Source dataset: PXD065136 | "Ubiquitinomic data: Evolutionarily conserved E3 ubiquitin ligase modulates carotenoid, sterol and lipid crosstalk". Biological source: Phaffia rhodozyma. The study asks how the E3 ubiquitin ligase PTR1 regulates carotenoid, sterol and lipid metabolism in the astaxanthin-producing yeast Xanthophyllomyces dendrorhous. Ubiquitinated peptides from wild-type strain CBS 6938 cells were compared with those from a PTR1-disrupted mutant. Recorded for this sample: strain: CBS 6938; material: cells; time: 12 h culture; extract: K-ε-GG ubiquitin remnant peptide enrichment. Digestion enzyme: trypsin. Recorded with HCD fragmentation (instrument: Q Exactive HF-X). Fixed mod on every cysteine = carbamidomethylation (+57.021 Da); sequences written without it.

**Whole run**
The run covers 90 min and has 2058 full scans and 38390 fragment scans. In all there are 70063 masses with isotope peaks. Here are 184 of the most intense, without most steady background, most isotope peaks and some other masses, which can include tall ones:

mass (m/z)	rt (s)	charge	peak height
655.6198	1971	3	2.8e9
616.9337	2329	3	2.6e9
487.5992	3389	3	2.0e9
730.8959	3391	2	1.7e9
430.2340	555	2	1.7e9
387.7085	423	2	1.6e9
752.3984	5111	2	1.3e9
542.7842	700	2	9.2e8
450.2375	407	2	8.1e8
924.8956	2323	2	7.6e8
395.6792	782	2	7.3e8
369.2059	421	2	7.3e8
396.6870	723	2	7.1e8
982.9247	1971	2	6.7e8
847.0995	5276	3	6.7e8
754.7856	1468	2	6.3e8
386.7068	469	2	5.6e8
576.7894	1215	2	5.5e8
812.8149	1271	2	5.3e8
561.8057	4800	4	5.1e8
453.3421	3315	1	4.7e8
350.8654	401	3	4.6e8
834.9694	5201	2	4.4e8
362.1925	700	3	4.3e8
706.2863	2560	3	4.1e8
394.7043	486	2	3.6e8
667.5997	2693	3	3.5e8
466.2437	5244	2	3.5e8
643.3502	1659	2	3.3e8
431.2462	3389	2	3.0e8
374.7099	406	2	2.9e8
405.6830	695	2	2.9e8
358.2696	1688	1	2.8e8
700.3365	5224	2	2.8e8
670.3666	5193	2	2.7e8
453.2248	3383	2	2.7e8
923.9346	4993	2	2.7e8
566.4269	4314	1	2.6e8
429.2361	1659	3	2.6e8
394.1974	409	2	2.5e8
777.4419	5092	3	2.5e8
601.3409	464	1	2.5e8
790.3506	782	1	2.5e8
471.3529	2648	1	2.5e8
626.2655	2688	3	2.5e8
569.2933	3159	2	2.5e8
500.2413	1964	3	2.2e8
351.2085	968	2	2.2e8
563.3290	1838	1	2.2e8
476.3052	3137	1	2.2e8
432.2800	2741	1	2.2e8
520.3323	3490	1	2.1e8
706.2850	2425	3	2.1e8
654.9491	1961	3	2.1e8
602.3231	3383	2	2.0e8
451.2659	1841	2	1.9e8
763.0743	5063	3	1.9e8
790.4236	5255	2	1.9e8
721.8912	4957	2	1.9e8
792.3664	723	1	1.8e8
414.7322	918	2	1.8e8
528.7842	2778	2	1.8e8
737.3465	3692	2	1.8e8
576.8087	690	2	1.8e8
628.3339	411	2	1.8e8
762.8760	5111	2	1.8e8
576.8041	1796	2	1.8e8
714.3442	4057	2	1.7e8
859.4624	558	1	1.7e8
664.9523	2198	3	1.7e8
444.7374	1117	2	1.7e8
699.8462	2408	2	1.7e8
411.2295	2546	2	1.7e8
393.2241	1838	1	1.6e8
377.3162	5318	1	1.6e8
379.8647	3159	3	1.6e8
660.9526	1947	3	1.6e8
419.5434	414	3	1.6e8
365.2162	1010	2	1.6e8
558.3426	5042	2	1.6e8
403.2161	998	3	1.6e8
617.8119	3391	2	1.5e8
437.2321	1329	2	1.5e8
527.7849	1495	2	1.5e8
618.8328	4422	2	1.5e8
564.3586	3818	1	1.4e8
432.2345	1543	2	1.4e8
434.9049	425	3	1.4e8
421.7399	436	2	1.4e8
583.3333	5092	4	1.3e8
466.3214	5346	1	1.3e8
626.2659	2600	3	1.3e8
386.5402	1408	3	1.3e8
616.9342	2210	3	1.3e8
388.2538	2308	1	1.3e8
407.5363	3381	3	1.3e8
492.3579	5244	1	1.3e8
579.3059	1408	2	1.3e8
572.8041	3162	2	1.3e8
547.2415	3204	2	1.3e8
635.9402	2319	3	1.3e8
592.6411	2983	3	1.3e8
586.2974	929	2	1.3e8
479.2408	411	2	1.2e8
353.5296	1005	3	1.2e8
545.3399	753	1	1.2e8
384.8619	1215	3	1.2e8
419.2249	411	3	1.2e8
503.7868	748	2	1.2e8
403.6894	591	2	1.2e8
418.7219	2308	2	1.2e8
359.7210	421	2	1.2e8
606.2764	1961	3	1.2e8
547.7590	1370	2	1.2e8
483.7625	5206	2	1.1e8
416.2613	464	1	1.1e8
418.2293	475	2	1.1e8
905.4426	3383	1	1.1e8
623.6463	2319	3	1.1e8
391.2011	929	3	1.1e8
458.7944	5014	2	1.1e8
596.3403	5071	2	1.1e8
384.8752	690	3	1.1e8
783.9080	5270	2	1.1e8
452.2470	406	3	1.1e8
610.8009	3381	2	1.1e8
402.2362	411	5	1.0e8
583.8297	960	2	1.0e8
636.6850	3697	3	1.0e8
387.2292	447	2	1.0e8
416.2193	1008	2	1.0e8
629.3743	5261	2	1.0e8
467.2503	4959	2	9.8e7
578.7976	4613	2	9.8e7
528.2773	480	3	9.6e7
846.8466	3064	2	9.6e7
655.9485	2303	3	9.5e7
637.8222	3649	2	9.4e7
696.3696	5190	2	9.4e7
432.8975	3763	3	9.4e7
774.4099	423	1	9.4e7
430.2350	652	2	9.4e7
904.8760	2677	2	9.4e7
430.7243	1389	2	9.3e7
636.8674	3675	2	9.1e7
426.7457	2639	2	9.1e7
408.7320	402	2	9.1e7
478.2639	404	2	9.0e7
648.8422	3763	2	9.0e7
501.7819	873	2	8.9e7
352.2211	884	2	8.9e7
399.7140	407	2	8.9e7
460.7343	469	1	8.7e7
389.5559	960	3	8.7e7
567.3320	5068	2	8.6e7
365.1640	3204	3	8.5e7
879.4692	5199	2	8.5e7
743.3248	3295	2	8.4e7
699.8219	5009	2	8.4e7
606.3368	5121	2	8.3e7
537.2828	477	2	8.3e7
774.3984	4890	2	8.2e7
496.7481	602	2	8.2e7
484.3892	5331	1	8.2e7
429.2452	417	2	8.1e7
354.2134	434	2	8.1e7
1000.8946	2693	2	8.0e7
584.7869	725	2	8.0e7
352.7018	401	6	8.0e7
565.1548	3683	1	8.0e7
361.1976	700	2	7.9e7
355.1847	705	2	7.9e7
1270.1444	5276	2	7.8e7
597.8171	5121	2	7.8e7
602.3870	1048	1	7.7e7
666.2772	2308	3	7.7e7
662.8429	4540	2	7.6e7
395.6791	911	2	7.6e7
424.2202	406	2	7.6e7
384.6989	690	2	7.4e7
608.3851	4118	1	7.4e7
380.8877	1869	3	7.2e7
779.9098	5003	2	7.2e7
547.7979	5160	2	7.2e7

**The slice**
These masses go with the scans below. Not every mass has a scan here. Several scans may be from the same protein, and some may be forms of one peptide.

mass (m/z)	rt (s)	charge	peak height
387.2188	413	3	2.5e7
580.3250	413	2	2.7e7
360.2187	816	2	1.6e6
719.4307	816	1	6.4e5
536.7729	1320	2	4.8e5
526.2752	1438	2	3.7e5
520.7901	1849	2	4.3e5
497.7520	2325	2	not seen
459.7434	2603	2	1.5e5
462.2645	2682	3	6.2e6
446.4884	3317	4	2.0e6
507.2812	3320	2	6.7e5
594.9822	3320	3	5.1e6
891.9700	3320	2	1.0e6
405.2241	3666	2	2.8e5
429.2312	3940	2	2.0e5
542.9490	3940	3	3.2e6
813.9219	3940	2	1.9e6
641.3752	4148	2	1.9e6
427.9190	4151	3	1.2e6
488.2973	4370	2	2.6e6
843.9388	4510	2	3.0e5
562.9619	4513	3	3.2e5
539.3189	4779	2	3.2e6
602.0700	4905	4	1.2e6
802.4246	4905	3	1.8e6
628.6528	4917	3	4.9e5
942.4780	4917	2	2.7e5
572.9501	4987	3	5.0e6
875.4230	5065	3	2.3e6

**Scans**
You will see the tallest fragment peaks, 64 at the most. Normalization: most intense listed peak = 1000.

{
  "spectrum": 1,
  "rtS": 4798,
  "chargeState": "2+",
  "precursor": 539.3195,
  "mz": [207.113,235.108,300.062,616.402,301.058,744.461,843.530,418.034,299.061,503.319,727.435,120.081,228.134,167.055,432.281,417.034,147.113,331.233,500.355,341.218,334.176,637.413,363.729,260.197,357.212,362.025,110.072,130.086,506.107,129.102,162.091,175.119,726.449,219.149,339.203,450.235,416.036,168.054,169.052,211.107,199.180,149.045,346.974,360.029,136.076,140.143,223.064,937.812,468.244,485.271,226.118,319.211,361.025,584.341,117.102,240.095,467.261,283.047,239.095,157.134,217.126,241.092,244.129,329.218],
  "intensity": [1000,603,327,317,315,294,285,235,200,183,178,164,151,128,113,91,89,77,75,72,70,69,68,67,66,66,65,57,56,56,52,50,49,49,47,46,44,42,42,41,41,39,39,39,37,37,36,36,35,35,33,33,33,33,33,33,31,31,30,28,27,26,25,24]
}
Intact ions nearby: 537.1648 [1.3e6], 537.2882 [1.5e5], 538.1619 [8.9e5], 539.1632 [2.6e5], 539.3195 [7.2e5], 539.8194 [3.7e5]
Call: SFVQLATAIK 99%
Source protein: Ran GTPase-activating protein (A0A0F7SKB3, Phaffia rhodozyma)
Peak annotations:
* 120.081 = imm. F
* 129.102 = y1-H2O
* 130.086 = y1-NH3
* 147.113 = y1
* 207.113 = a2
* 226.118 = int(ATA-H2O)
* 228.134 = int(VQ)
* 235.108 = b2
* 244.129 = int(ATA)
* 260.197 = y2
* 331.233 = y3
* 334.176 = b3
* 341.218 = int(VQL)
* 357.212 = int(LATA)
* 363.729 = y7-H2O++
* 432.281 = y4
* 503.319 = y5
* 616.402 = y6
* 726.449 = y7-H2O
* 727.435 = y7-NH3
* 744.461 = y7
* 843.530 = y8

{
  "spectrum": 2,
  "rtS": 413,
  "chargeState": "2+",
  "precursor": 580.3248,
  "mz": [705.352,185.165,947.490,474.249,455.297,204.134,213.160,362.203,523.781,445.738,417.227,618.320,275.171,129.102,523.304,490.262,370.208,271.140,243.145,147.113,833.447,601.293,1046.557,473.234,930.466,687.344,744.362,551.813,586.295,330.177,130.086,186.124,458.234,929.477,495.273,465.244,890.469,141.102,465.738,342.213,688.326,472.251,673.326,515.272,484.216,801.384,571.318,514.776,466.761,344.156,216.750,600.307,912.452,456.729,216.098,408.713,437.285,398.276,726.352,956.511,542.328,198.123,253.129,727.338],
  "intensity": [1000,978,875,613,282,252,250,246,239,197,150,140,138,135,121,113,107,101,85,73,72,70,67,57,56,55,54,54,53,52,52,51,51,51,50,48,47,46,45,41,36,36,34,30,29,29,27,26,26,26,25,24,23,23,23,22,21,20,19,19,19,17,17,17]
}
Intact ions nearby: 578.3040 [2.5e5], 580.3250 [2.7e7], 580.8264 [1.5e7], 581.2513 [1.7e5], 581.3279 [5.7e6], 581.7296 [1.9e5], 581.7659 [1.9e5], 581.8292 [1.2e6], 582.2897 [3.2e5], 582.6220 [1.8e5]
Call: LVK[+114.0429]SQQSAGK 99%
Source protein: H/ACA ribonucleoprotein complex subunit CBF5 (A0A0F7SG67, Phaffia rhodozyma)
Peak annotations:
* 129.102 = y1-H2O
* 130.086 = y1-NH3
* 147.113 = y1
* 185.165 = a2
* 186.124 = y2-H2O
* 204.134 = y2
* 213.160 = b2
* 216.098 = int(SQ)
* 275.171 = y3
* 330.177 = int(K[+114.0429]S)
* 342.213 = int(VK[+114.0429])
* 344.156 = int(SQQ)
* 362.203 = y4
* 437.285 = b3-H2O
* 455.297 = b3
* 458.234 = int(K[+114.0429]SQ)
* 465.244 = y8-H2O++
* 465.738 = y8-NH3++
* 472.251 = y5-H2O
* 473.234 = y5-NH3
* 474.249 = y8++
* 490.262 = y5
* 514.776 = y9-H2O++
* 515.272 = y9-NH3++
* 523.781 = y9++
* 542.328 = b4
* 571.318 = precursor-H2O++
* 586.295 = int(K[+114.0429]SQQ)
* 600.307 = y6-H2O
* 601.293 = y6-NH3
* 618.320 = y6
* 687.344 = y7-H2O
* 688.326 = y7-NH3
* 705.352 = y7
* 929.477 = y8-H2O
* 930.466 = y8-NH3
* 947.490 = y8
* 956.511 = b8
* 1046.557 = y9

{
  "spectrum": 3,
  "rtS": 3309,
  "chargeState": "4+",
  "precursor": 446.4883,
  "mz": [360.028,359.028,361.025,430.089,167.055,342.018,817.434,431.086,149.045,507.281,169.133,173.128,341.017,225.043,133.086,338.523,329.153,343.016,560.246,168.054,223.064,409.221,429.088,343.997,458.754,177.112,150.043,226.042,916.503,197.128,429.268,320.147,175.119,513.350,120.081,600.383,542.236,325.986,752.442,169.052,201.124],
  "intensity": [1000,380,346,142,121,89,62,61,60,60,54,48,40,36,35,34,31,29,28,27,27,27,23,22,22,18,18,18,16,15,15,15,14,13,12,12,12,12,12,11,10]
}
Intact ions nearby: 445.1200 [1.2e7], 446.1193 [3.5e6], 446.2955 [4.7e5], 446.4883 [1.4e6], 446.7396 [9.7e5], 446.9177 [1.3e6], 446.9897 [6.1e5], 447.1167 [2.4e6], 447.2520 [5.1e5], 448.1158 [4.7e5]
Call: SSHFTPIPVGCSPLKR 90%
Source protein: H/ACA ribonucleoprotein complex subunit CBF5 (A0A0F7SG67, Phaffia rhodozyma)
Peak annotations:
* 120.081 = imm. F
* 175.119 = y1
* 320.147 = b6-H2O++
* 329.153 = b6++
* 338.523 = y9+++
* 409.221 = y7++
* 458.754 = y8++
* 507.281 = y9++
* 513.350 = y4
* 542.236 = b5-H2O
* 560.246 = b5
* 600.383 = y5
* 817.434 = y7
* 916.503 = y8

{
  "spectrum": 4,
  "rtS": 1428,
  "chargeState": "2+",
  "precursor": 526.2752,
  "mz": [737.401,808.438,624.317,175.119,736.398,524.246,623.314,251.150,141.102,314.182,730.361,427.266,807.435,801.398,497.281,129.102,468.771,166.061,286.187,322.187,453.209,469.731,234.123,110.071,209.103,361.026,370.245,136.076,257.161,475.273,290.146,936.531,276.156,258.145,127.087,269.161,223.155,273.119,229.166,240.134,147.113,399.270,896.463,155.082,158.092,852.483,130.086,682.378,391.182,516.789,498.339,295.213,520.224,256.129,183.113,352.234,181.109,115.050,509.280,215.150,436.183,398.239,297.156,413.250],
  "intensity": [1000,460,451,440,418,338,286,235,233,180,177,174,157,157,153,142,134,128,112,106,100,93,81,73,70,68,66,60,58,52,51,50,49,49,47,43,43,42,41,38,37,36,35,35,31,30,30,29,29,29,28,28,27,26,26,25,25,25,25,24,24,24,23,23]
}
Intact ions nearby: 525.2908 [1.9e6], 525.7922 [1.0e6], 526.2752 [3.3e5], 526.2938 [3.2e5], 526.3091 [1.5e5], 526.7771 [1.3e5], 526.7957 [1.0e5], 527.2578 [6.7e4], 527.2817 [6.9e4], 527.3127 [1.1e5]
Call: IHAPLEDEK 99%
Source protein: H/ACA ribonucleoprotein complex subunit CBF5 (A0A0F7SG67, Phaffia rhodozyma)
Peak annotations:
* 110.071 = imm. H
* 129.102 = y1-H2O
* 130.086 = y1-NH3
* 147.113 = y1
* 223.155 = a2
* 251.150 = b2
* 258.145 = y2-H2O
* 276.156 = y2
* 322.187 = b3
* 391.182 = y3
* 469.731 = y8++
* 520.224 = y4
* 730.361 = y6
* 801.398 = y7

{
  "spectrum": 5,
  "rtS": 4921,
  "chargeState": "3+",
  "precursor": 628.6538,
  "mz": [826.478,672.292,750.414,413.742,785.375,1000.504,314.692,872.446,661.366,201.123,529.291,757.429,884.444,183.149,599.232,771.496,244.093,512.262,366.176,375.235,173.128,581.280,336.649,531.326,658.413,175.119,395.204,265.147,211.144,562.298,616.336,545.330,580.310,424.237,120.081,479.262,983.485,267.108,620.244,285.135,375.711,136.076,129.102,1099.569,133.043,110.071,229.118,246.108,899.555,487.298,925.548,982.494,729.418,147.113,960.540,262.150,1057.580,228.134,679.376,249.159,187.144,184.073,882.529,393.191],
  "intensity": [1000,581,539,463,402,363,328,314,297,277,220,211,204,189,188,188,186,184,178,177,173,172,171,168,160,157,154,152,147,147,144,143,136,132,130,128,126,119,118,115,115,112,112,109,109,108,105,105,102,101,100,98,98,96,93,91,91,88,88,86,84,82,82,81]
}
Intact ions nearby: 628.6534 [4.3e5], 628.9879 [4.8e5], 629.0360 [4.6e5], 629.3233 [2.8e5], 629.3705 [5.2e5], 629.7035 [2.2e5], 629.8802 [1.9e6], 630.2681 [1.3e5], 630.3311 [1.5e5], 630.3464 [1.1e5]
Call: HFLNCLVQDEPGVLSR 99%
Source protein: Acetolactate synthase (A0A0F7SGD9, Phaffia rhodozyma)
Peak annotations:
* 110.071 = imm. H
* 120.081 = imm. F
* 133.043 = imm. C(cam)
* 175.119 = y1
* 262.150 = y2
* 285.135 = b2
* 314.692 = y6++
* 336.649 = b5++
* 375.235 = y3
* 393.191 = b6++
* 512.262 = b4
* 531.326 = y5
* 672.292 = b5
* 785.375 = b6
* 872.446 = y8
* 884.444 = b7
* 982.494 = y9-H2O
* 983.485 = y9-NH3
* 1000.504 = y9
* 1099.569 = y10

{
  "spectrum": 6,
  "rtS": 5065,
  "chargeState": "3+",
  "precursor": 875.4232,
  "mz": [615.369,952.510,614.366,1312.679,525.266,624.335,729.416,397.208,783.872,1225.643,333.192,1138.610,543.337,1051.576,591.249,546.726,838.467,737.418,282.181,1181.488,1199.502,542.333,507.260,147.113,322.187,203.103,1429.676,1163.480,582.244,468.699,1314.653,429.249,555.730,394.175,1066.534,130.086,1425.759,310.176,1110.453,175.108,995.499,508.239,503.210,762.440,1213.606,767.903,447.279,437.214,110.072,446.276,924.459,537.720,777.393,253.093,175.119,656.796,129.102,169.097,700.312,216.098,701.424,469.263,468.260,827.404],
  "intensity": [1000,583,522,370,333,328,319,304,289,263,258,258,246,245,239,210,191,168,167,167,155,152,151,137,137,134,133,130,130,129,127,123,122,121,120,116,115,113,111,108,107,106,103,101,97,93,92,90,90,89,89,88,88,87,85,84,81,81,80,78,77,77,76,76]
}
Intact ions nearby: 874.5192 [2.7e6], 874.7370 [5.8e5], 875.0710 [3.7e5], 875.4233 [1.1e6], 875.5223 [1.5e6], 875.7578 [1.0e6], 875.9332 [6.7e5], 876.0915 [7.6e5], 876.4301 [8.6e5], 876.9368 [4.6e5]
Call: TTGSTSSGSSTSSALSSSVNTLVQSYK 99%
Source protein: Dolichyl-diphosphooligosaccharide--protein glycosyltransferase subunit OST2 (A0A0F7SXL4, Phaffia rhodozyma)
Peak annotations:
* 129.102 = y1-H2O
* 130.086 = y1-NH3
* 147.113 = y1
* 175.108 = a2
* 203.103 = b2
* 216.098 = int(NT)
* 310.176 = y2
* 397.208 = y3
* 507.260 = y4-H2O
* 508.239 = y4-NH3
* 525.266 = y4
* 624.335 = y5
* 737.418 = y6
* 838.467 = y7
* 952.510 = y8
* 1051.576 = y9
* 1110.453 = b13-H2O
* 1138.610 = y10
* 1181.488 = b14-H2O
* 1199.502 = b14
* 1225.643 = y11
* 1312.679 = y12
* 1425.759 = y13

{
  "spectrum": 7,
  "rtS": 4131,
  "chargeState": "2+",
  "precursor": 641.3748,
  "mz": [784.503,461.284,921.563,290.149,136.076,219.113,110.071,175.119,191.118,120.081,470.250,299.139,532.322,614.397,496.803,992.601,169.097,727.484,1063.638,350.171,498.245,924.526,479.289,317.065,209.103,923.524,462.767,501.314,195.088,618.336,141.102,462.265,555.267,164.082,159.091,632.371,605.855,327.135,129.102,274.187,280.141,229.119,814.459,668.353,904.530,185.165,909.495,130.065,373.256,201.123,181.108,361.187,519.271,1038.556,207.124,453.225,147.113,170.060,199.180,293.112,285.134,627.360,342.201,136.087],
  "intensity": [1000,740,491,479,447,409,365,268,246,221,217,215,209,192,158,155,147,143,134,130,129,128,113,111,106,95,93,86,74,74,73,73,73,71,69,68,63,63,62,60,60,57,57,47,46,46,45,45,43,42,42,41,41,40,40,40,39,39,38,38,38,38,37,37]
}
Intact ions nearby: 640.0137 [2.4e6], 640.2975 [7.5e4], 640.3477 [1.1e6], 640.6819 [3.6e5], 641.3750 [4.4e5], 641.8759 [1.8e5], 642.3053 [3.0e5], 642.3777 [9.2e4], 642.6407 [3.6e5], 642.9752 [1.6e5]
Call: AFAAHGLLQVVR 99%
Source protein: Ran GTPase-activating protein (A0A0F7SKB3, Phaffia rhodozyma)
Peak annotations:
* 110.071 = imm. H
* 120.081 = imm. F
* 175.119 = y1
* 181.108 = int(AH-CO)
* 191.118 = a2
* 195.088 = int(HG)
* 209.103 = int(AH)
* 219.113 = b2
* 274.187 = y2
* 280.141 = int(AAH)
* 290.149 = b3
* 361.187 = b4
* 373.256 = y3
* 461.284 = y8++
* 470.250 = a5
* 496.803 = y9++
* 498.245 = b5
* 501.314 = y4
* 532.322 = y10++
* 555.267 = b6
* 605.855 = y11++
* 614.397 = y5
* 632.371 = precursor-H2O++
* 668.353 = b7
* 727.484 = y6
* 784.503 = y7
* 904.530 = y8-NH3
* 909.495 = b9
* 921.563 = y8
* 992.601 = y9
* 1063.638 = y10

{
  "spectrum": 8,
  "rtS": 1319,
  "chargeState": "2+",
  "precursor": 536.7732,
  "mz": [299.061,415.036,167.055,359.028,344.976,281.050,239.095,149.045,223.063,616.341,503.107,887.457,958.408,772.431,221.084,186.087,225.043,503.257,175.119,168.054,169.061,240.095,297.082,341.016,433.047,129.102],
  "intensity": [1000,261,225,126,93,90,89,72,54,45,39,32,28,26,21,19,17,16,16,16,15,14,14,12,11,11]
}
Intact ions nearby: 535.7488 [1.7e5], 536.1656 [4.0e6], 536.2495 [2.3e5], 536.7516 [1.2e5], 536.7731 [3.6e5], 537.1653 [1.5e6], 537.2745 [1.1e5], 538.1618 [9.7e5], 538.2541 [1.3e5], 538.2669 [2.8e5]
Call: GQDGVIEQAR 90%
Source protein: Acetolactate synthase (A0A0F7SGD9, Phaffia rhodozyma)
Peak annotations:
* 169.061 = b2-NH3
* 175.119 = y1
* 186.087 = b2
* 503.257 = y4
* 616.341 = y5
* 772.431 = y7
* 887.457 = y8

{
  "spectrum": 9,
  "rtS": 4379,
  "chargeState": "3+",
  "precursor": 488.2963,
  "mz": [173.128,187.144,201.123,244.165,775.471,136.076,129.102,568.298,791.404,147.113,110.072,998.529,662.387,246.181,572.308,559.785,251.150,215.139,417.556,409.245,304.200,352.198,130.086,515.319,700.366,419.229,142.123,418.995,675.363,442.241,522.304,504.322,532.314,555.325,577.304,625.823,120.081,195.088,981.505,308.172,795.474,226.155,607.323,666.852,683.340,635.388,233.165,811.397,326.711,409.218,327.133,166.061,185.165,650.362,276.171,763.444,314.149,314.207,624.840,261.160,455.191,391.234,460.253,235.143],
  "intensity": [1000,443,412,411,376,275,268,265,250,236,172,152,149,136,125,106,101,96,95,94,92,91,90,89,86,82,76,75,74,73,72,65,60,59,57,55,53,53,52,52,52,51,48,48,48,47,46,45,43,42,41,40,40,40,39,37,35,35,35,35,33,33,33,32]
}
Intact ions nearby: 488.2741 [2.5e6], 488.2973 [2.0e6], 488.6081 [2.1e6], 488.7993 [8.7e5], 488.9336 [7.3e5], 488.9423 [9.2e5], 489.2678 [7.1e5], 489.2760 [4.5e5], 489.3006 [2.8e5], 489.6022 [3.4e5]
Call: VIRPLESLLTGHK 90%
Source protein: H/ACA ribonucleoprotein complex subunit CBF5 (A0A0F7SG67, Phaffia rhodozyma)
Peak annotations:
* 110.072 = imm. H
* 129.102 = y1-H2O
* 130.086 = y1-NH3
* 147.113 = y1
* 185.165 = a2
* 442.241 = y4
* 555.325 = y5
* 650.362 = b12-NH3++
* 795.474 = b7
Likely also present: LTLHGLQQYYVK (3+), giving b2 215.139, y2 246.181, y3 409.245, b5 522.304, y4 572.308, b6 635.388, y5 700.366, b7 763.444, y8 998.529

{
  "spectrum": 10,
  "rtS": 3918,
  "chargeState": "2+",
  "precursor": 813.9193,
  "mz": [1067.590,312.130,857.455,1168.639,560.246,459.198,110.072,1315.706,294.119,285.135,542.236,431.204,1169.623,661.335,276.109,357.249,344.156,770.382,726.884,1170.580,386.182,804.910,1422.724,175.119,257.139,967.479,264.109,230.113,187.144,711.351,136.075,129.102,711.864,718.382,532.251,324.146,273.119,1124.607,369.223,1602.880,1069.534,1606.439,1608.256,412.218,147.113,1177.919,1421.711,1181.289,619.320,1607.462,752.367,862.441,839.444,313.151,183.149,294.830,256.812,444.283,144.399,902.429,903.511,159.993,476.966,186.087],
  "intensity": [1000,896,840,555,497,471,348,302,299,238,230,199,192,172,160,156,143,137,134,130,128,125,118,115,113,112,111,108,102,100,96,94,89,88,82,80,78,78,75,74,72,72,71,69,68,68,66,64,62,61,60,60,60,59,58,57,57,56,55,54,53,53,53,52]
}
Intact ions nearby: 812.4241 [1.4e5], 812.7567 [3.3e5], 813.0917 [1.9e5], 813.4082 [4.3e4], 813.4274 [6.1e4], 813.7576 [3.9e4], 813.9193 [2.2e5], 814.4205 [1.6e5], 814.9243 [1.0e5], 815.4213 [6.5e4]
Relative to scan 3, this peptide measures about 156.10 Da lighter. Shared peaks include scan 3's b5. Shifted by that mass: that scan's y4 to 357.249 (y3 here), y5 to 444.283 (y4 here), y7 to 661.335 (y6 here).
Call: SSHFTPIPVGCSPLK 99%
Source protein: H/ACA ribonucleoprotein complex subunit CBF5 (A0A0F7SG67, Phaffia rhodozyma)
Peak annotations:
* 110.072 = imm. H
* 129.102 = y1-H2O
* 147.113 = y1
* 257.139 = int(HF-CO)
* 285.135 = int(HF)
* 294.119 = b3-H2O
* 312.130 = b3
* 357.249 = y3
* 386.182 = int(HFT)
* 431.204 = a4
* 444.283 = y4
* 459.198 = b4
* 532.251 = a5
* 542.236 = b5-H2O
* 560.246 = b5
* 661.335 = y6
* 726.884 = y13++
* 752.367 = b7-H2O
* 770.382 = b7
* 804.910 = precursor-H2O++
* 839.444 = y8-H2O
* 857.455 = y8
* 1067.590 = y10
* 1168.639 = y11
* 1315.706 = y12

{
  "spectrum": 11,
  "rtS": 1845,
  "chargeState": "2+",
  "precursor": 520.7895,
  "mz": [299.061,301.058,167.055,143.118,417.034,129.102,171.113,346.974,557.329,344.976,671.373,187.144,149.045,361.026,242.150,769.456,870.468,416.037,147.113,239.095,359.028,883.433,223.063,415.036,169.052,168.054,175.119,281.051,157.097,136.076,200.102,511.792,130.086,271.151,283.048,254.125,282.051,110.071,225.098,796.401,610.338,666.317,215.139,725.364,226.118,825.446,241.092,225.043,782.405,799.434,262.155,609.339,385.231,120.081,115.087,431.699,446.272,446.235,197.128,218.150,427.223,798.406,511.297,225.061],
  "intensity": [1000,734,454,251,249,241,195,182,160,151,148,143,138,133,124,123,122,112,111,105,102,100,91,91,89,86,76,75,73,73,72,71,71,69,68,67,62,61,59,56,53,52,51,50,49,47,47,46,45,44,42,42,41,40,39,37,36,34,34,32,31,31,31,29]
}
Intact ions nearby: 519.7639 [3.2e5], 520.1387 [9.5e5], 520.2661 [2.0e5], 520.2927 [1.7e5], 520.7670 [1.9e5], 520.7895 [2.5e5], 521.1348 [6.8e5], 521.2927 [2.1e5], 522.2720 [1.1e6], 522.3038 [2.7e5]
Call: GLAQNPELAK 99%
Source protein: Ran GTPase-activating protein (A0A0F7SKB3, Phaffia rhodozyma)
Peak annotations:
* 129.102 = y1-H2O
* 130.086 = y1-NH3
* 143.118 = a2
* 147.113 = y1
* 171.113 = b2
* 218.150 = y2
* 242.150 = b3
* 427.223 = y8-NH3++
* 557.329 = y5
* 671.373 = y6
* 782.405 = y7-NH3
* 799.434 = y7
* 870.468 = y8

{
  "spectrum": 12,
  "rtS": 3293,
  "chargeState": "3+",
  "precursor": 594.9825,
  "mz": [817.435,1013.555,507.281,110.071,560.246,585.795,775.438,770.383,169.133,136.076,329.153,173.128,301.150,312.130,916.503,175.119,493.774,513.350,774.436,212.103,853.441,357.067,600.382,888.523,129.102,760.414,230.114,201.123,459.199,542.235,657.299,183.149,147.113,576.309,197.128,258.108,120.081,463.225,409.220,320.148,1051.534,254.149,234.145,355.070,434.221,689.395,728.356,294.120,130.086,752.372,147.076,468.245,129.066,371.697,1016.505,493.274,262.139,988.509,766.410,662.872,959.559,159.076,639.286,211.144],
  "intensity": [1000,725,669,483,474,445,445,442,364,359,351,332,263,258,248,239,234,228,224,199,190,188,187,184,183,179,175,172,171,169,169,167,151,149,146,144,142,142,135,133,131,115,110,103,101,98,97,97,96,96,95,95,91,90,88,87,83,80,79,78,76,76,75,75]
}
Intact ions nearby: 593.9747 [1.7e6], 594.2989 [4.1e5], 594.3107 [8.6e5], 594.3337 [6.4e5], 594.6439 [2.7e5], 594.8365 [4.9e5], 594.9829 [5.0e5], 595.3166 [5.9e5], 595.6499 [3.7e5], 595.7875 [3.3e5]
The same neutral mass as scan 3, at another charge and at about the same time. Recurring here: scan 3's b6++, y1, y4, y5, y7, y7++, y8 and y9++.
Call: SSHFTPIPVGCSPLKR 99%
Source protein: H/ACA ribonucleoprotein complex subunit CBF5 (A0A0F7SG67, Phaffia rhodozyma)
Peak annotations:
* 110.071 = imm. H
* 120.081 = imm. F
* 147.076 = a2
* 169.133 = int(PV-CO)
* 175.119 = y1
* 183.149 = int(PI-CO)
* 197.128 = int(PV)
* 211.144 = int(PI)
* 254.149 = int(PVG)
* 294.120 = b3-H2O
* 312.130 = b3
* 320.148 = b6-H2O++
* 329.153 = b6++
* 409.220 = y7++
* 434.221 = b8++
* 459.199 = b4
* 507.281 = y9++
* 513.350 = y4
* 542.235 = b5-H2O
* 560.246 = b5
* 600.382 = y5
* 639.286 = b6-H2O
* 657.299 = b6
* 662.872 = y12++
* 752.372 = b7-H2O
* 760.414 = y6
* 770.383 = b7
* 817.435 = y7
* 916.503 = y8
* 1013.555 = y9
Likely also present: SSYSNALSFSK (2+), giving y1 147.113, y2 234.145, y4 468.245, y7 766.410, y8 853.441, y9 1016.505

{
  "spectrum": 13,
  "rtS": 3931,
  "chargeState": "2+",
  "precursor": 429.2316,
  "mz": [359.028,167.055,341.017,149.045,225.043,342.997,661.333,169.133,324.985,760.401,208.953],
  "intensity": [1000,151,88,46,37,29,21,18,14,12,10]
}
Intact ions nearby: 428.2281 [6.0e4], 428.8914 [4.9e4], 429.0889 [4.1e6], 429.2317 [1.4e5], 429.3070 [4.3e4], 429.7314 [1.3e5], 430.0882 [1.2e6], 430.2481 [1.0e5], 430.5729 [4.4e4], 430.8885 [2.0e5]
Call: PVGCSPLK 85%
Source protein: H/ACA ribonucleoprotein complex subunit CBF5 (A0A0F7SG67, Phaffia rhodozyma)
Peak annotations:
* 169.133 = a2
* 661.333 = y6
* 760.401 = y7

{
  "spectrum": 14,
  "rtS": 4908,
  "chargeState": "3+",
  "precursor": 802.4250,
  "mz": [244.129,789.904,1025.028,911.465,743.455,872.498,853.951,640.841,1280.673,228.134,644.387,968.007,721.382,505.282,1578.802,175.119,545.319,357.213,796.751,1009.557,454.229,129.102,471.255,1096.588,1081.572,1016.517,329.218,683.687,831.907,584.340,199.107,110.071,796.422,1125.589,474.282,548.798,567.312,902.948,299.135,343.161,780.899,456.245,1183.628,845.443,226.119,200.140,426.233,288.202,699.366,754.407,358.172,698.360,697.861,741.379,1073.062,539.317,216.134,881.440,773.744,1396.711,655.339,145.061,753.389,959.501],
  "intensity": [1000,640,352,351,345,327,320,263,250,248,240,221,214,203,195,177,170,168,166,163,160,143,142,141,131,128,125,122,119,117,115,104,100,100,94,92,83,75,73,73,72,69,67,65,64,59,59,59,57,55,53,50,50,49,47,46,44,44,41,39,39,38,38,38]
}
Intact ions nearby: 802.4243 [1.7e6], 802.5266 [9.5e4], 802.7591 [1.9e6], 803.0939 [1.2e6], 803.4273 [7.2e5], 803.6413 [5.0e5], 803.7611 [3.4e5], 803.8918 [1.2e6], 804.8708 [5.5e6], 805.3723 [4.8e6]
Call: SGVINLDKPSNPSSHEVVAWLR 99%
Source protein: H/ACA ribonucleoprotein complex subunit CBF5 (A0A0F7SG67, Phaffia rhodozyma)
Peak annotations:
* 110.071 = imm. H
* 145.061 = b2
* 175.119 = y1
* 200.140 = int(IN-CO)
* 216.134 = a3
* 226.119 = b3-H2O
* 228.134 = int(IN)
* 244.129 = b3
* 288.202 = y2
* 299.135 = int(PSN)
* 329.218 = a4
* 343.161 = int(NLD)
* 357.213 = b4
* 454.229 = b5-NH3
* 456.245 = int(INLD)
* 471.255 = b5
* 474.282 = y3
* 505.282 = y8++
* 545.319 = y4
* 548.798 = y9++
* 567.312 = b6-NH3
* 584.340 = b6
* 640.841 = y11++
* 644.387 = y5
* 655.339 = b13++
* 697.861 = y12++
* 698.360 = y12++ 13C
* 699.366 = b7
* 721.382 = y19+++
* 741.379 = y13++
* 743.455 = y6
* 754.407 = y20+++
* 780.899 = y14-H2O++
* 789.904 = y14++
* 796.422 = precursor-H2O+++
* 796.751 = precursor-NH3+++
* 831.907 = b16++
* 845.443 = y15-NH3++
* 853.951 = y15++
* 872.498 = y7
* 881.440 = b17++
* 902.948 = y16-NH3++
* 911.465 = y16++
* 959.501 = y17-NH3++
* 968.007 = y17++
* 1009.557 = y8
* 1016.517 = y18-NH3++
* 1025.028 = y18++
* 1073.062 = y19-NH3++
* 1081.572 = y19++
* 1096.588 = y9
* 1125.589 = b11
* 1183.628 = y10
* 1280.673 = y11
* 1396.711 = b14
* 1578.802 = y14

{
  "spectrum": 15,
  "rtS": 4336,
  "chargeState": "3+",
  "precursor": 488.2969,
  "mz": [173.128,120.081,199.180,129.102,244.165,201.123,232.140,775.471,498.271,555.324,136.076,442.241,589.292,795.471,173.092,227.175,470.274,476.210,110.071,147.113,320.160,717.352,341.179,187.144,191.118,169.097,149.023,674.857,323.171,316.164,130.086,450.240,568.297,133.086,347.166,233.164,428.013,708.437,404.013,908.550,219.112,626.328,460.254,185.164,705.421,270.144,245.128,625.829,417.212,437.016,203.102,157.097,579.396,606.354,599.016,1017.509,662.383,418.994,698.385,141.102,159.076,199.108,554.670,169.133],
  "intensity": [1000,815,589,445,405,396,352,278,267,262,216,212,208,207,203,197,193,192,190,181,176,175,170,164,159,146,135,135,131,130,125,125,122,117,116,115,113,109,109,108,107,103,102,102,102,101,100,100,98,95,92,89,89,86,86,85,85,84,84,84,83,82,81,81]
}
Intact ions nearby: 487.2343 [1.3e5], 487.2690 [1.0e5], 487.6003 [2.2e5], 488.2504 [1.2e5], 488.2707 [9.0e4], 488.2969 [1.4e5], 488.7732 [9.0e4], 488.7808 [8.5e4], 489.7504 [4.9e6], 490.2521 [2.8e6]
Same precursor as scan 9. The peaks in common include that scan's b7, y1, y4 and y5.
Call: VIRPLESLLTGHK 90%
Source protein: H/ACA ribonucleoprotein complex subunit CBF5 (A0A0F7SG67, Phaffia rhodozyma)
Peak annotations:
* 110.071 = imm. H
* 129.102 = y1-H2O
* 130.086 = y1-NH3
* 147.113 = y1
* 185.164 = a2
* 442.241 = y4
* 555.324 = y5
* 579.396 = b5
* 708.437 = b6
* 795.471 = b7
* 908.550 = b8

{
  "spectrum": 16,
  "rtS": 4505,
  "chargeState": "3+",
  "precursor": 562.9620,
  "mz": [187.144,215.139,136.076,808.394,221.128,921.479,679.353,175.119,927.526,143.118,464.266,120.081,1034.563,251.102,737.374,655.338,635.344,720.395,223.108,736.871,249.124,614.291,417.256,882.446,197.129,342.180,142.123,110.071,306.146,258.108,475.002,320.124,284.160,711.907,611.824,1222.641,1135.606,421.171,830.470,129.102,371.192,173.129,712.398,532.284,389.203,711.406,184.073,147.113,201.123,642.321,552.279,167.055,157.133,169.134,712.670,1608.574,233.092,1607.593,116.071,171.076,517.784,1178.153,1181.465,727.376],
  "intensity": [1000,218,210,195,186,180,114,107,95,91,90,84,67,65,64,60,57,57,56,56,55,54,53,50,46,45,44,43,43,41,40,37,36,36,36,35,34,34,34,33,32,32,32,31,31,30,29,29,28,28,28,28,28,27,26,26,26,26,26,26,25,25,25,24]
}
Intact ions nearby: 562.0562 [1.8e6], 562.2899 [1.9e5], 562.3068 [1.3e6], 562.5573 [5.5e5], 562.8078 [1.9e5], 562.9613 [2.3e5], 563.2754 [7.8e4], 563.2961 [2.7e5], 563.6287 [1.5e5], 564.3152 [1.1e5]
Call: TIYSSTLIEFDNKR 99%
Source protein: H/ACA ribonucleoprotein complex subunit CBF5 (A0A0F7SG67, Phaffia rhodozyma)
Peak annotations:
* 120.081 = imm. F
* 136.076 = imm. Y
* 175.119 = y1
* 187.144 = a2
* 197.129 = b2-H2O
* 215.139 = b2
* 223.108 = int(YS-CO)
* 233.092 = int(YS-H2O)
* 251.102 = int(YS)
* 389.203 = int(SSTL)
* 417.256 = y3
* 517.784 = y8++
* 532.284 = y4
* 611.824 = y10++
* 655.338 = y11++
* 679.353 = y5
* 736.871 = y12++
* 737.374 = y12++ 13C
* 808.394 = y6
* 921.479 = y7
* 1034.563 = y8
* 1135.606 = y9
* 1222.641 = y10

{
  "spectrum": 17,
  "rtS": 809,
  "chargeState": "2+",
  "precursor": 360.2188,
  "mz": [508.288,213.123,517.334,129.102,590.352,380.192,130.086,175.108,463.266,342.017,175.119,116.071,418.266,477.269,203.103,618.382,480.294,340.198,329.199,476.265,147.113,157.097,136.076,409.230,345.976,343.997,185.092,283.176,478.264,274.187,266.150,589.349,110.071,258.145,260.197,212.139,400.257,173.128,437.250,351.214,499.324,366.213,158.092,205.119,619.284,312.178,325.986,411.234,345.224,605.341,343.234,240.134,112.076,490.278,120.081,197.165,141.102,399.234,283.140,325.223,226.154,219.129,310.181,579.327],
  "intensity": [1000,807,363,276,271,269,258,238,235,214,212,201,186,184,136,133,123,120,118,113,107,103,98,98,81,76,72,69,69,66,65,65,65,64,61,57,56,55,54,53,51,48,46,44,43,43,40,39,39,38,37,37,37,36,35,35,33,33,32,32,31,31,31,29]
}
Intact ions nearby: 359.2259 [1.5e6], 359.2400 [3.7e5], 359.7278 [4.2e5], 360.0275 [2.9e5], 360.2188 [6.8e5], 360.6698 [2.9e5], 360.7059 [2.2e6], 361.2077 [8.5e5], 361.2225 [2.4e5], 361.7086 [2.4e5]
Call: TTVGTIK 99%
Source protein: H/ACA ribonucleoprotein complex subunit CBF5 (A0A0F7SG67, Phaffia rhodozyma)
Peak annotations:
* 129.102 = y1-H2O
* 130.086 = y1-NH3
* 147.113 = y1
* 175.108 = a2
* 185.092 = b2-H2O
* 203.103 = b2
* 240.134 = int(TVG-H2O)
* 258.145 = int(TVG)
* 260.197 = y2
* 343.234 = y3-H2O
* 351.214 = precursor-H2O++
* 400.257 = y4-H2O
* 418.266 = y4
* 499.324 = y5-H2O
* 517.334 = y5
* 618.382 = y6

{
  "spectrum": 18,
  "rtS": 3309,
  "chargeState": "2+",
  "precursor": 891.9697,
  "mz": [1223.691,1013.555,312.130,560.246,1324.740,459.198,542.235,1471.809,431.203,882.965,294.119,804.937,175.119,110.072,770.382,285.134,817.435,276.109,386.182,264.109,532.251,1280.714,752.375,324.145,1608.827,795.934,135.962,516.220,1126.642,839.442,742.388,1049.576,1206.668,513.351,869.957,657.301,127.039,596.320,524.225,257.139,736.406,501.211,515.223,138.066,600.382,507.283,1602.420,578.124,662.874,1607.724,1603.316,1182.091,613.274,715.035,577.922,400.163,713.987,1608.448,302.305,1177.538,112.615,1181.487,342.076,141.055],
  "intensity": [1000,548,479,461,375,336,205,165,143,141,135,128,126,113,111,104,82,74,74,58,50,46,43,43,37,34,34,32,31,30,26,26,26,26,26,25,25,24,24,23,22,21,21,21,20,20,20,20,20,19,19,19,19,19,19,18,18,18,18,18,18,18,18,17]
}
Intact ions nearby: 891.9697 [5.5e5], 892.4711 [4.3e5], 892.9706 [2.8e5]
Same neutral mass as scan 3, at another charge and at about the same time. The peaks in common include scan 3's b5, y1, y4, y5, y7 and y9++.
Call: SSHFTPIPVGCSPLKR 99%
Source protein: H/ACA ribonucleoprotein complex subunit CBF5 (A0A0F7SG67, Phaffia rhodozyma)
Peak annotations:
* 110.072 = imm. H
* 175.119 = y1
* 257.139 = int(HF-CO)
* 285.134 = int(HF)
* 294.119 = b3-H2O
* 312.130 = b3
* 386.182 = int(HFT)
* 431.203 = a4
* 459.198 = b4
* 501.211 = int(PVGCS)
* 507.283 = y9++
* 513.351 = y4
* 532.251 = a5
* 542.235 = b5-H2O
* 560.246 = b5
* 600.382 = y5
* 657.301 = b6
* 662.874 = y12++
* 736.406 = y13++
* 742.388 = a7
* 752.375 = b7-H2O
* 770.382 = b7
* 795.934 = y14-H2O++
* 804.937 = y14++
* 817.435 = y7
* 839.442 = y15-H2O++
* 882.965 = precursor-H2O++
* 1013.555 = y9
* 1126.642 = y10
* 1206.668 = y11-NH3
* 1223.691 = y11
* 1324.740 = y12
* 1471.809 = y13
* 1608.827 = b15

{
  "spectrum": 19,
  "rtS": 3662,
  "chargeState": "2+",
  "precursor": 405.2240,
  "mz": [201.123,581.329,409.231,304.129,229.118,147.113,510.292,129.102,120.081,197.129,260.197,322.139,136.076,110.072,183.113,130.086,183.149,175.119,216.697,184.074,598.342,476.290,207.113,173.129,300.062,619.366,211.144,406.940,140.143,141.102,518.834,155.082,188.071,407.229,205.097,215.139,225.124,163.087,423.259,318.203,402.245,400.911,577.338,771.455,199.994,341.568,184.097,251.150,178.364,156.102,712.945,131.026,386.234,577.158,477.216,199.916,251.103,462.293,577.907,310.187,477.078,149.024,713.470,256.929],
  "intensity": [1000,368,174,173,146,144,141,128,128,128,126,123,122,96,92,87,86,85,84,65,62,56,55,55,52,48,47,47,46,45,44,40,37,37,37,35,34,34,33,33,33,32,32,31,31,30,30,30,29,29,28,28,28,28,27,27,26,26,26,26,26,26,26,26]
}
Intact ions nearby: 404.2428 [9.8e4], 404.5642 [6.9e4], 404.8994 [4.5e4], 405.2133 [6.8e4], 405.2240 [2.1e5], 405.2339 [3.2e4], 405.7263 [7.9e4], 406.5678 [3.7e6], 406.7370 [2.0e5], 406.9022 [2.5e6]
Call: DLASYIK 75%; or DIASYLK 25%
Mass alone cannot separate the I and L versions.
Source protein: H/ACA ribonucleoprotein complex subunit CBF5 (A0A0F7SG67, Phaffia rhodozyma)
Peak annotations (first sequence):
* 129.102 = y1-H2O
* 130.086 = y1-NH3
* 136.076 = imm. Y
* 147.113 = y1
* 201.123 = a2
* 229.118 = b2
* 251.103 = int(SY)
* 260.197 = y2
* 304.129 = int(ASY-H2O)
* 322.139 = int(ASY)
* 423.259 = y3
* 510.292 = y4
* 581.329 = y5

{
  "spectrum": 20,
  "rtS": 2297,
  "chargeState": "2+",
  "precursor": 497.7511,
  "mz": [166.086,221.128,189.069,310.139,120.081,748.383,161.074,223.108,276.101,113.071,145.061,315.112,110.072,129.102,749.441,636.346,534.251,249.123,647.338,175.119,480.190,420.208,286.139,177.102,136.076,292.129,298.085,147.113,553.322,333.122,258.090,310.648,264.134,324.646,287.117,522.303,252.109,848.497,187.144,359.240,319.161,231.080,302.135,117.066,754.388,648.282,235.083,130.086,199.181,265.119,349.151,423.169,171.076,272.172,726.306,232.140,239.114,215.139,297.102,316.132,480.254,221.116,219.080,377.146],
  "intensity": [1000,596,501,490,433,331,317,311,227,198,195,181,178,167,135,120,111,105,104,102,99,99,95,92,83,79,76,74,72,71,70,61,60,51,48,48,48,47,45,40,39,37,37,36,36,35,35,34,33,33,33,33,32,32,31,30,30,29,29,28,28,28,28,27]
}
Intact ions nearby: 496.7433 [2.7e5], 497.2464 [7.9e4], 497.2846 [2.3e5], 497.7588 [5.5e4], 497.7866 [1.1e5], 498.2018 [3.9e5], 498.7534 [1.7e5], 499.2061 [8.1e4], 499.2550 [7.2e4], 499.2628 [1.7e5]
Call: no peptide assigned

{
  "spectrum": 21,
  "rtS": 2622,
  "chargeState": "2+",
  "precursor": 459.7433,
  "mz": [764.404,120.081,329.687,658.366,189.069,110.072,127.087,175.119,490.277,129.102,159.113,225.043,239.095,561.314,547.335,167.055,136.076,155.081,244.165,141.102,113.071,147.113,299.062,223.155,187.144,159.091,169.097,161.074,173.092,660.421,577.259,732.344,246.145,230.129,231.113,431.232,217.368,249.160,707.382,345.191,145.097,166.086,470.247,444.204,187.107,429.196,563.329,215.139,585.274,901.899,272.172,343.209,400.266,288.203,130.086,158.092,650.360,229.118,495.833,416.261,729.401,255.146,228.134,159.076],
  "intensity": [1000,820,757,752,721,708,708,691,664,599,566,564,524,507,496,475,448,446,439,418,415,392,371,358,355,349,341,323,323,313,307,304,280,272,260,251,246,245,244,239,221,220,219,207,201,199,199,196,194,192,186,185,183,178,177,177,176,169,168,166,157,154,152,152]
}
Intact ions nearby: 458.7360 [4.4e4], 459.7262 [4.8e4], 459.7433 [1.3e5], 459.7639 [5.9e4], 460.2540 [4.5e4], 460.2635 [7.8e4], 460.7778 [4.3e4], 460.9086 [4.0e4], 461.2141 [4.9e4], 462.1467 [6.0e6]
Call: GPGGSFAGLR 99%
Source protein: Voltage-gated shaker-like K channel, subunit beta/KCNAB (A0A0F7SQ82, Phaffia rhodozyma)
Peak annotations:
* 120.081 = imm. F
* 127.087 = a2
* 155.081 = b2
* 158.092 = y1-NH3
* 175.119 = y1
* 288.203 = y2
* 345.191 = y7-H2O++
* 416.261 = y4
* 431.232 = y9++
* 563.329 = y5
* 650.360 = y6
* 707.382 = y7
* 764.404 = y8
Likely also present: GMAPAFAPR (2+), giving b2 189.069, y2 272.172, y3 343.209, y4 490.277, y5 561.314, y6 658.366, y7 729.401

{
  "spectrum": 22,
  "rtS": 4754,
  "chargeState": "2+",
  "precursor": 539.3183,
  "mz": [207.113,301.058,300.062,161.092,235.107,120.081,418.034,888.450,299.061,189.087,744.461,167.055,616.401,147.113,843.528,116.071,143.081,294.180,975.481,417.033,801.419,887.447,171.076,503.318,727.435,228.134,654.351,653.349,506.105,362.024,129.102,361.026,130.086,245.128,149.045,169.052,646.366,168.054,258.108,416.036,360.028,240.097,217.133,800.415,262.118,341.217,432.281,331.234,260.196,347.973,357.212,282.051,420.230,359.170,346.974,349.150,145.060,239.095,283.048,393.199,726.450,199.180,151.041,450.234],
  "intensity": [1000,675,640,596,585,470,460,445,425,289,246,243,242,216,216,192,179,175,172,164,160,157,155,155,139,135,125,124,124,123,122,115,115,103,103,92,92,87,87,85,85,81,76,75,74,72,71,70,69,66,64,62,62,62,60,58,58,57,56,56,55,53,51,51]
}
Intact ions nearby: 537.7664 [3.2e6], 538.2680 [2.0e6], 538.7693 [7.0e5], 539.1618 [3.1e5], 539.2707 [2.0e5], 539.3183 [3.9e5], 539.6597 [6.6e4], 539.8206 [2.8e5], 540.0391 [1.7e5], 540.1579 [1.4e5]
Same precursor as scan 1. Recurring here: scan 1's y1, y2, y3, y4, y5, y6, y7 and y8.
Call: SFVQLATAIK 99%
Source protein: Ran GTPase-activating protein (A0A0F7SKB3, Phaffia rhodozyma)
Peak annotations:
* 120.081 = imm. F
* 129.102 = y1-H2O
* 130.086 = y1-NH3
* 147.113 = y1
* 207.113 = a2
* 235.107 = b2
* 260.196 = y2
* 331.234 = y3
* 341.217 = int(VQL)
* 357.212 = int(LATA)
* 432.281 = y4
* 503.318 = y5
* 616.401 = y6
* 726.450 = y7-H2O
* 727.435 = y7-NH3
* 744.461 = y7
* 801.419 = b8-NH3
* 843.528 = y8

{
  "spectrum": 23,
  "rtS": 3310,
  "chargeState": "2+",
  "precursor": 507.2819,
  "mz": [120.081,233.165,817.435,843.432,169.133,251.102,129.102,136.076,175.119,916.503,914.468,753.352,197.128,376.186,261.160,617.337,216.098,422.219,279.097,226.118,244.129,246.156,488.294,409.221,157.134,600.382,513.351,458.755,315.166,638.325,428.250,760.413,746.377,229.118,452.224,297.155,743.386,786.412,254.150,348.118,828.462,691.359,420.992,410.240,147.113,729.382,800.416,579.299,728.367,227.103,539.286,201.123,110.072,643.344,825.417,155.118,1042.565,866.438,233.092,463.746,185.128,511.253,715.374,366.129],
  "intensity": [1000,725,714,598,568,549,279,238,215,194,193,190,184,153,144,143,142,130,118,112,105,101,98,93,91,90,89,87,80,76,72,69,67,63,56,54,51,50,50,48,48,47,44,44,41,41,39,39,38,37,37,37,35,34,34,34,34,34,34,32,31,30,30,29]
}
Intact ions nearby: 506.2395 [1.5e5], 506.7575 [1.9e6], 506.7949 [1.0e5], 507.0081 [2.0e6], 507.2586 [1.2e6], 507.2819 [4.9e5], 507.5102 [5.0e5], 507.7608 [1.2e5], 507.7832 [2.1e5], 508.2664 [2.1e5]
Relative to scan 3, the neutral mass is about 769.37 Da lighter. Recurring here: that scan's y1, y4, y5, y7, y7++, y8 and y8++.
Call: PVGCSPLKR 99%
Source protein: H/ACA ribonucleoprotein complex subunit CBF5 (A0A0F7SG67, Phaffia rhodozyma)
Peak annotations:
* 169.133 = a2
* 175.119 = y1
* 197.128 = b2
* 254.150 = b3
* 409.221 = y7++
* 458.755 = y8++
* 513.351 = y4
* 600.382 = y5
* 743.386 = y6-NH3
* 760.413 = y6
* 817.435 = y7
* 916.503 = y8

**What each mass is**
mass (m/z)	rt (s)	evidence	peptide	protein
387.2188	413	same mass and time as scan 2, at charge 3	LVK[+114.0429]SQQSAGK	H/ACA ribonucleoprotein complex subunit CBF5 (A0A0F7SG67)
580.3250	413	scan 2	LVK[+114.0429]SQQSAGK	H/ACA ribonucleoprotein complex subunit CBF5 (A0A0F7SG67)
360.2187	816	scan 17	TTVGTIK	H/ACA ribonucleoprotein complex subunit CBF5 (A0A0F7SG67)
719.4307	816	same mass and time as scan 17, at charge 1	TTVGTIK	H/ACA ribonucleoprotein complex subunit CBF5 (A0A0F7SG67)
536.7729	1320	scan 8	GQDGVIEQAR	Acetolactate synthase (A0A0F7SGD9)
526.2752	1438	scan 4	IHAPLEDEK	H/ACA ribonucleoprotein complex subunit CBF5 (A0A0F7SG67)
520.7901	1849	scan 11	GLAQNPELAK	Ran GTPase-activating protein (A0A0F7SKB3)
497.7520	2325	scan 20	unknown	-
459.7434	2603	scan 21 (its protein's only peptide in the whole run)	GPGGSFAGLR	Voltage-gated shaker-like K channel, subunit beta/KCNAB (A0A0F7SQ82) (rests on one peptide)
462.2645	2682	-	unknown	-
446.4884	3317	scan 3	SSHFTPIPVGCSPLKR	H/ACA ribonucleoprotein complex subunit CBF5 (A0A0F7SG67)
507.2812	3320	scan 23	PVGCSPLKR	H/ACA ribonucleoprotein complex subunit CBF5 (A0A0F7SG67)
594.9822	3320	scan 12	SSHFTPIPVGCSPLKR	H/ACA ribonucleoprotein complex subunit CBF5 (A0A0F7SG67)
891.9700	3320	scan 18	SSHFTPIPVGCSPLKR	H/ACA ribonucleoprotein complex subunit CBF5 (A0A0F7SG67)
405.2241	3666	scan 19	DLASYIK (I or L uncertain)	H/ACA ribonucleoprotein complex subunit CBF5 (A0A0F7SG67)
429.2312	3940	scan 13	PVGCSPLK	H/ACA ribonucleoprotein complex subunit CBF5 (A0A0F7SG67)
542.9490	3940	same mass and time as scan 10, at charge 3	SSHFTPIPVGCSPLK	H/ACA ribonucleoprotein complex subunit CBF5 (A0A0F7SG67)
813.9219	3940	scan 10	SSHFTPIPVGCSPLK	H/ACA ribonucleoprotein complex subunit CBF5 (A0A0F7SG67)
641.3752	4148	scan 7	AFAAHGLLQVVR	Ran GTPase-activating protein (A0A0F7SKB3)
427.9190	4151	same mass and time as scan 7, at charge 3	AFAAHGLLQVVR	Ran GTPase-activating protein (A0A0F7SKB3)
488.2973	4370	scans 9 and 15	VIRPLESLLTGHK	H/ACA ribonucleoprotein complex subunit CBF5 (A0A0F7SG67)
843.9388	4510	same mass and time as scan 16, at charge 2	TIYSSTLIEFDNKR	H/ACA ribonucleoprotein complex subunit CBF5 (A0A0F7SG67)
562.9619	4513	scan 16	TIYSSTLIEFDNKR	H/ACA ribonucleoprotein complex subunit CBF5 (A0A0F7SG67)
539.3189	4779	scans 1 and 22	SFVQLATAIK	Ran GTPase-activating protein (A0A0F7SKB3)
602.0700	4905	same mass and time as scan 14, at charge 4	SGVINLDKPSNPSSHEVVAWLR	H/ACA ribonucleoprotein complex subunit CBF5 (A0A0F7SG67)
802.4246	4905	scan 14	SGVINLDKPSNPSSHEVVAWLR	H/ACA ribonucleoprotein complex subunit CBF5 (A0A0F7SG67)
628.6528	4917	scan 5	HFLNCLVQDEPGVLSR	Acetolactate synthase (A0A0F7SGD9)
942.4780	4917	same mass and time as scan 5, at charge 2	HFLNCLVQDEPGVLSR	Acetolactate synthase (A0A0F7SGD9)
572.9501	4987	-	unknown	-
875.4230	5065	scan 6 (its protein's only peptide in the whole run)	TTGSTSSGSSTSSALSSSVNTLVQSYK	Dolichyl-diphosphooligosaccharide--protein glycosyltransferase subunit OST2 (A0A0F7SXL4) (rests on one peptide)

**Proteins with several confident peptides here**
- Scans 1, 7, 11 and 22: 3 peptides of Ran GTPase-activating protein (A0A0F7SKB3, Phaffia rhodozyma). These scans cover residues 183-194, 211-220 and 290-299 of its 430 residues.
- Scans 2, 3, 4, 9, 10, 12, 13, 14, 15, 16, 17, 18, 19 and 23: 11 peptides of H/ACA ribonucleoprotein complex subunit CBF5 (A0A0F7SG67, Phaffia rhodozyma). These scans cover residues 2-8, 49-93, 125-134, 142-150, 181-194 and 268-280 of its 478 residues.
- Scans 5 and 8: 2 peptides of Acetolactate synthase (A0A0F7SGD9, Phaffia rhodozyma). These scans cover residues 116-131 and 165-174 of its 362 residues.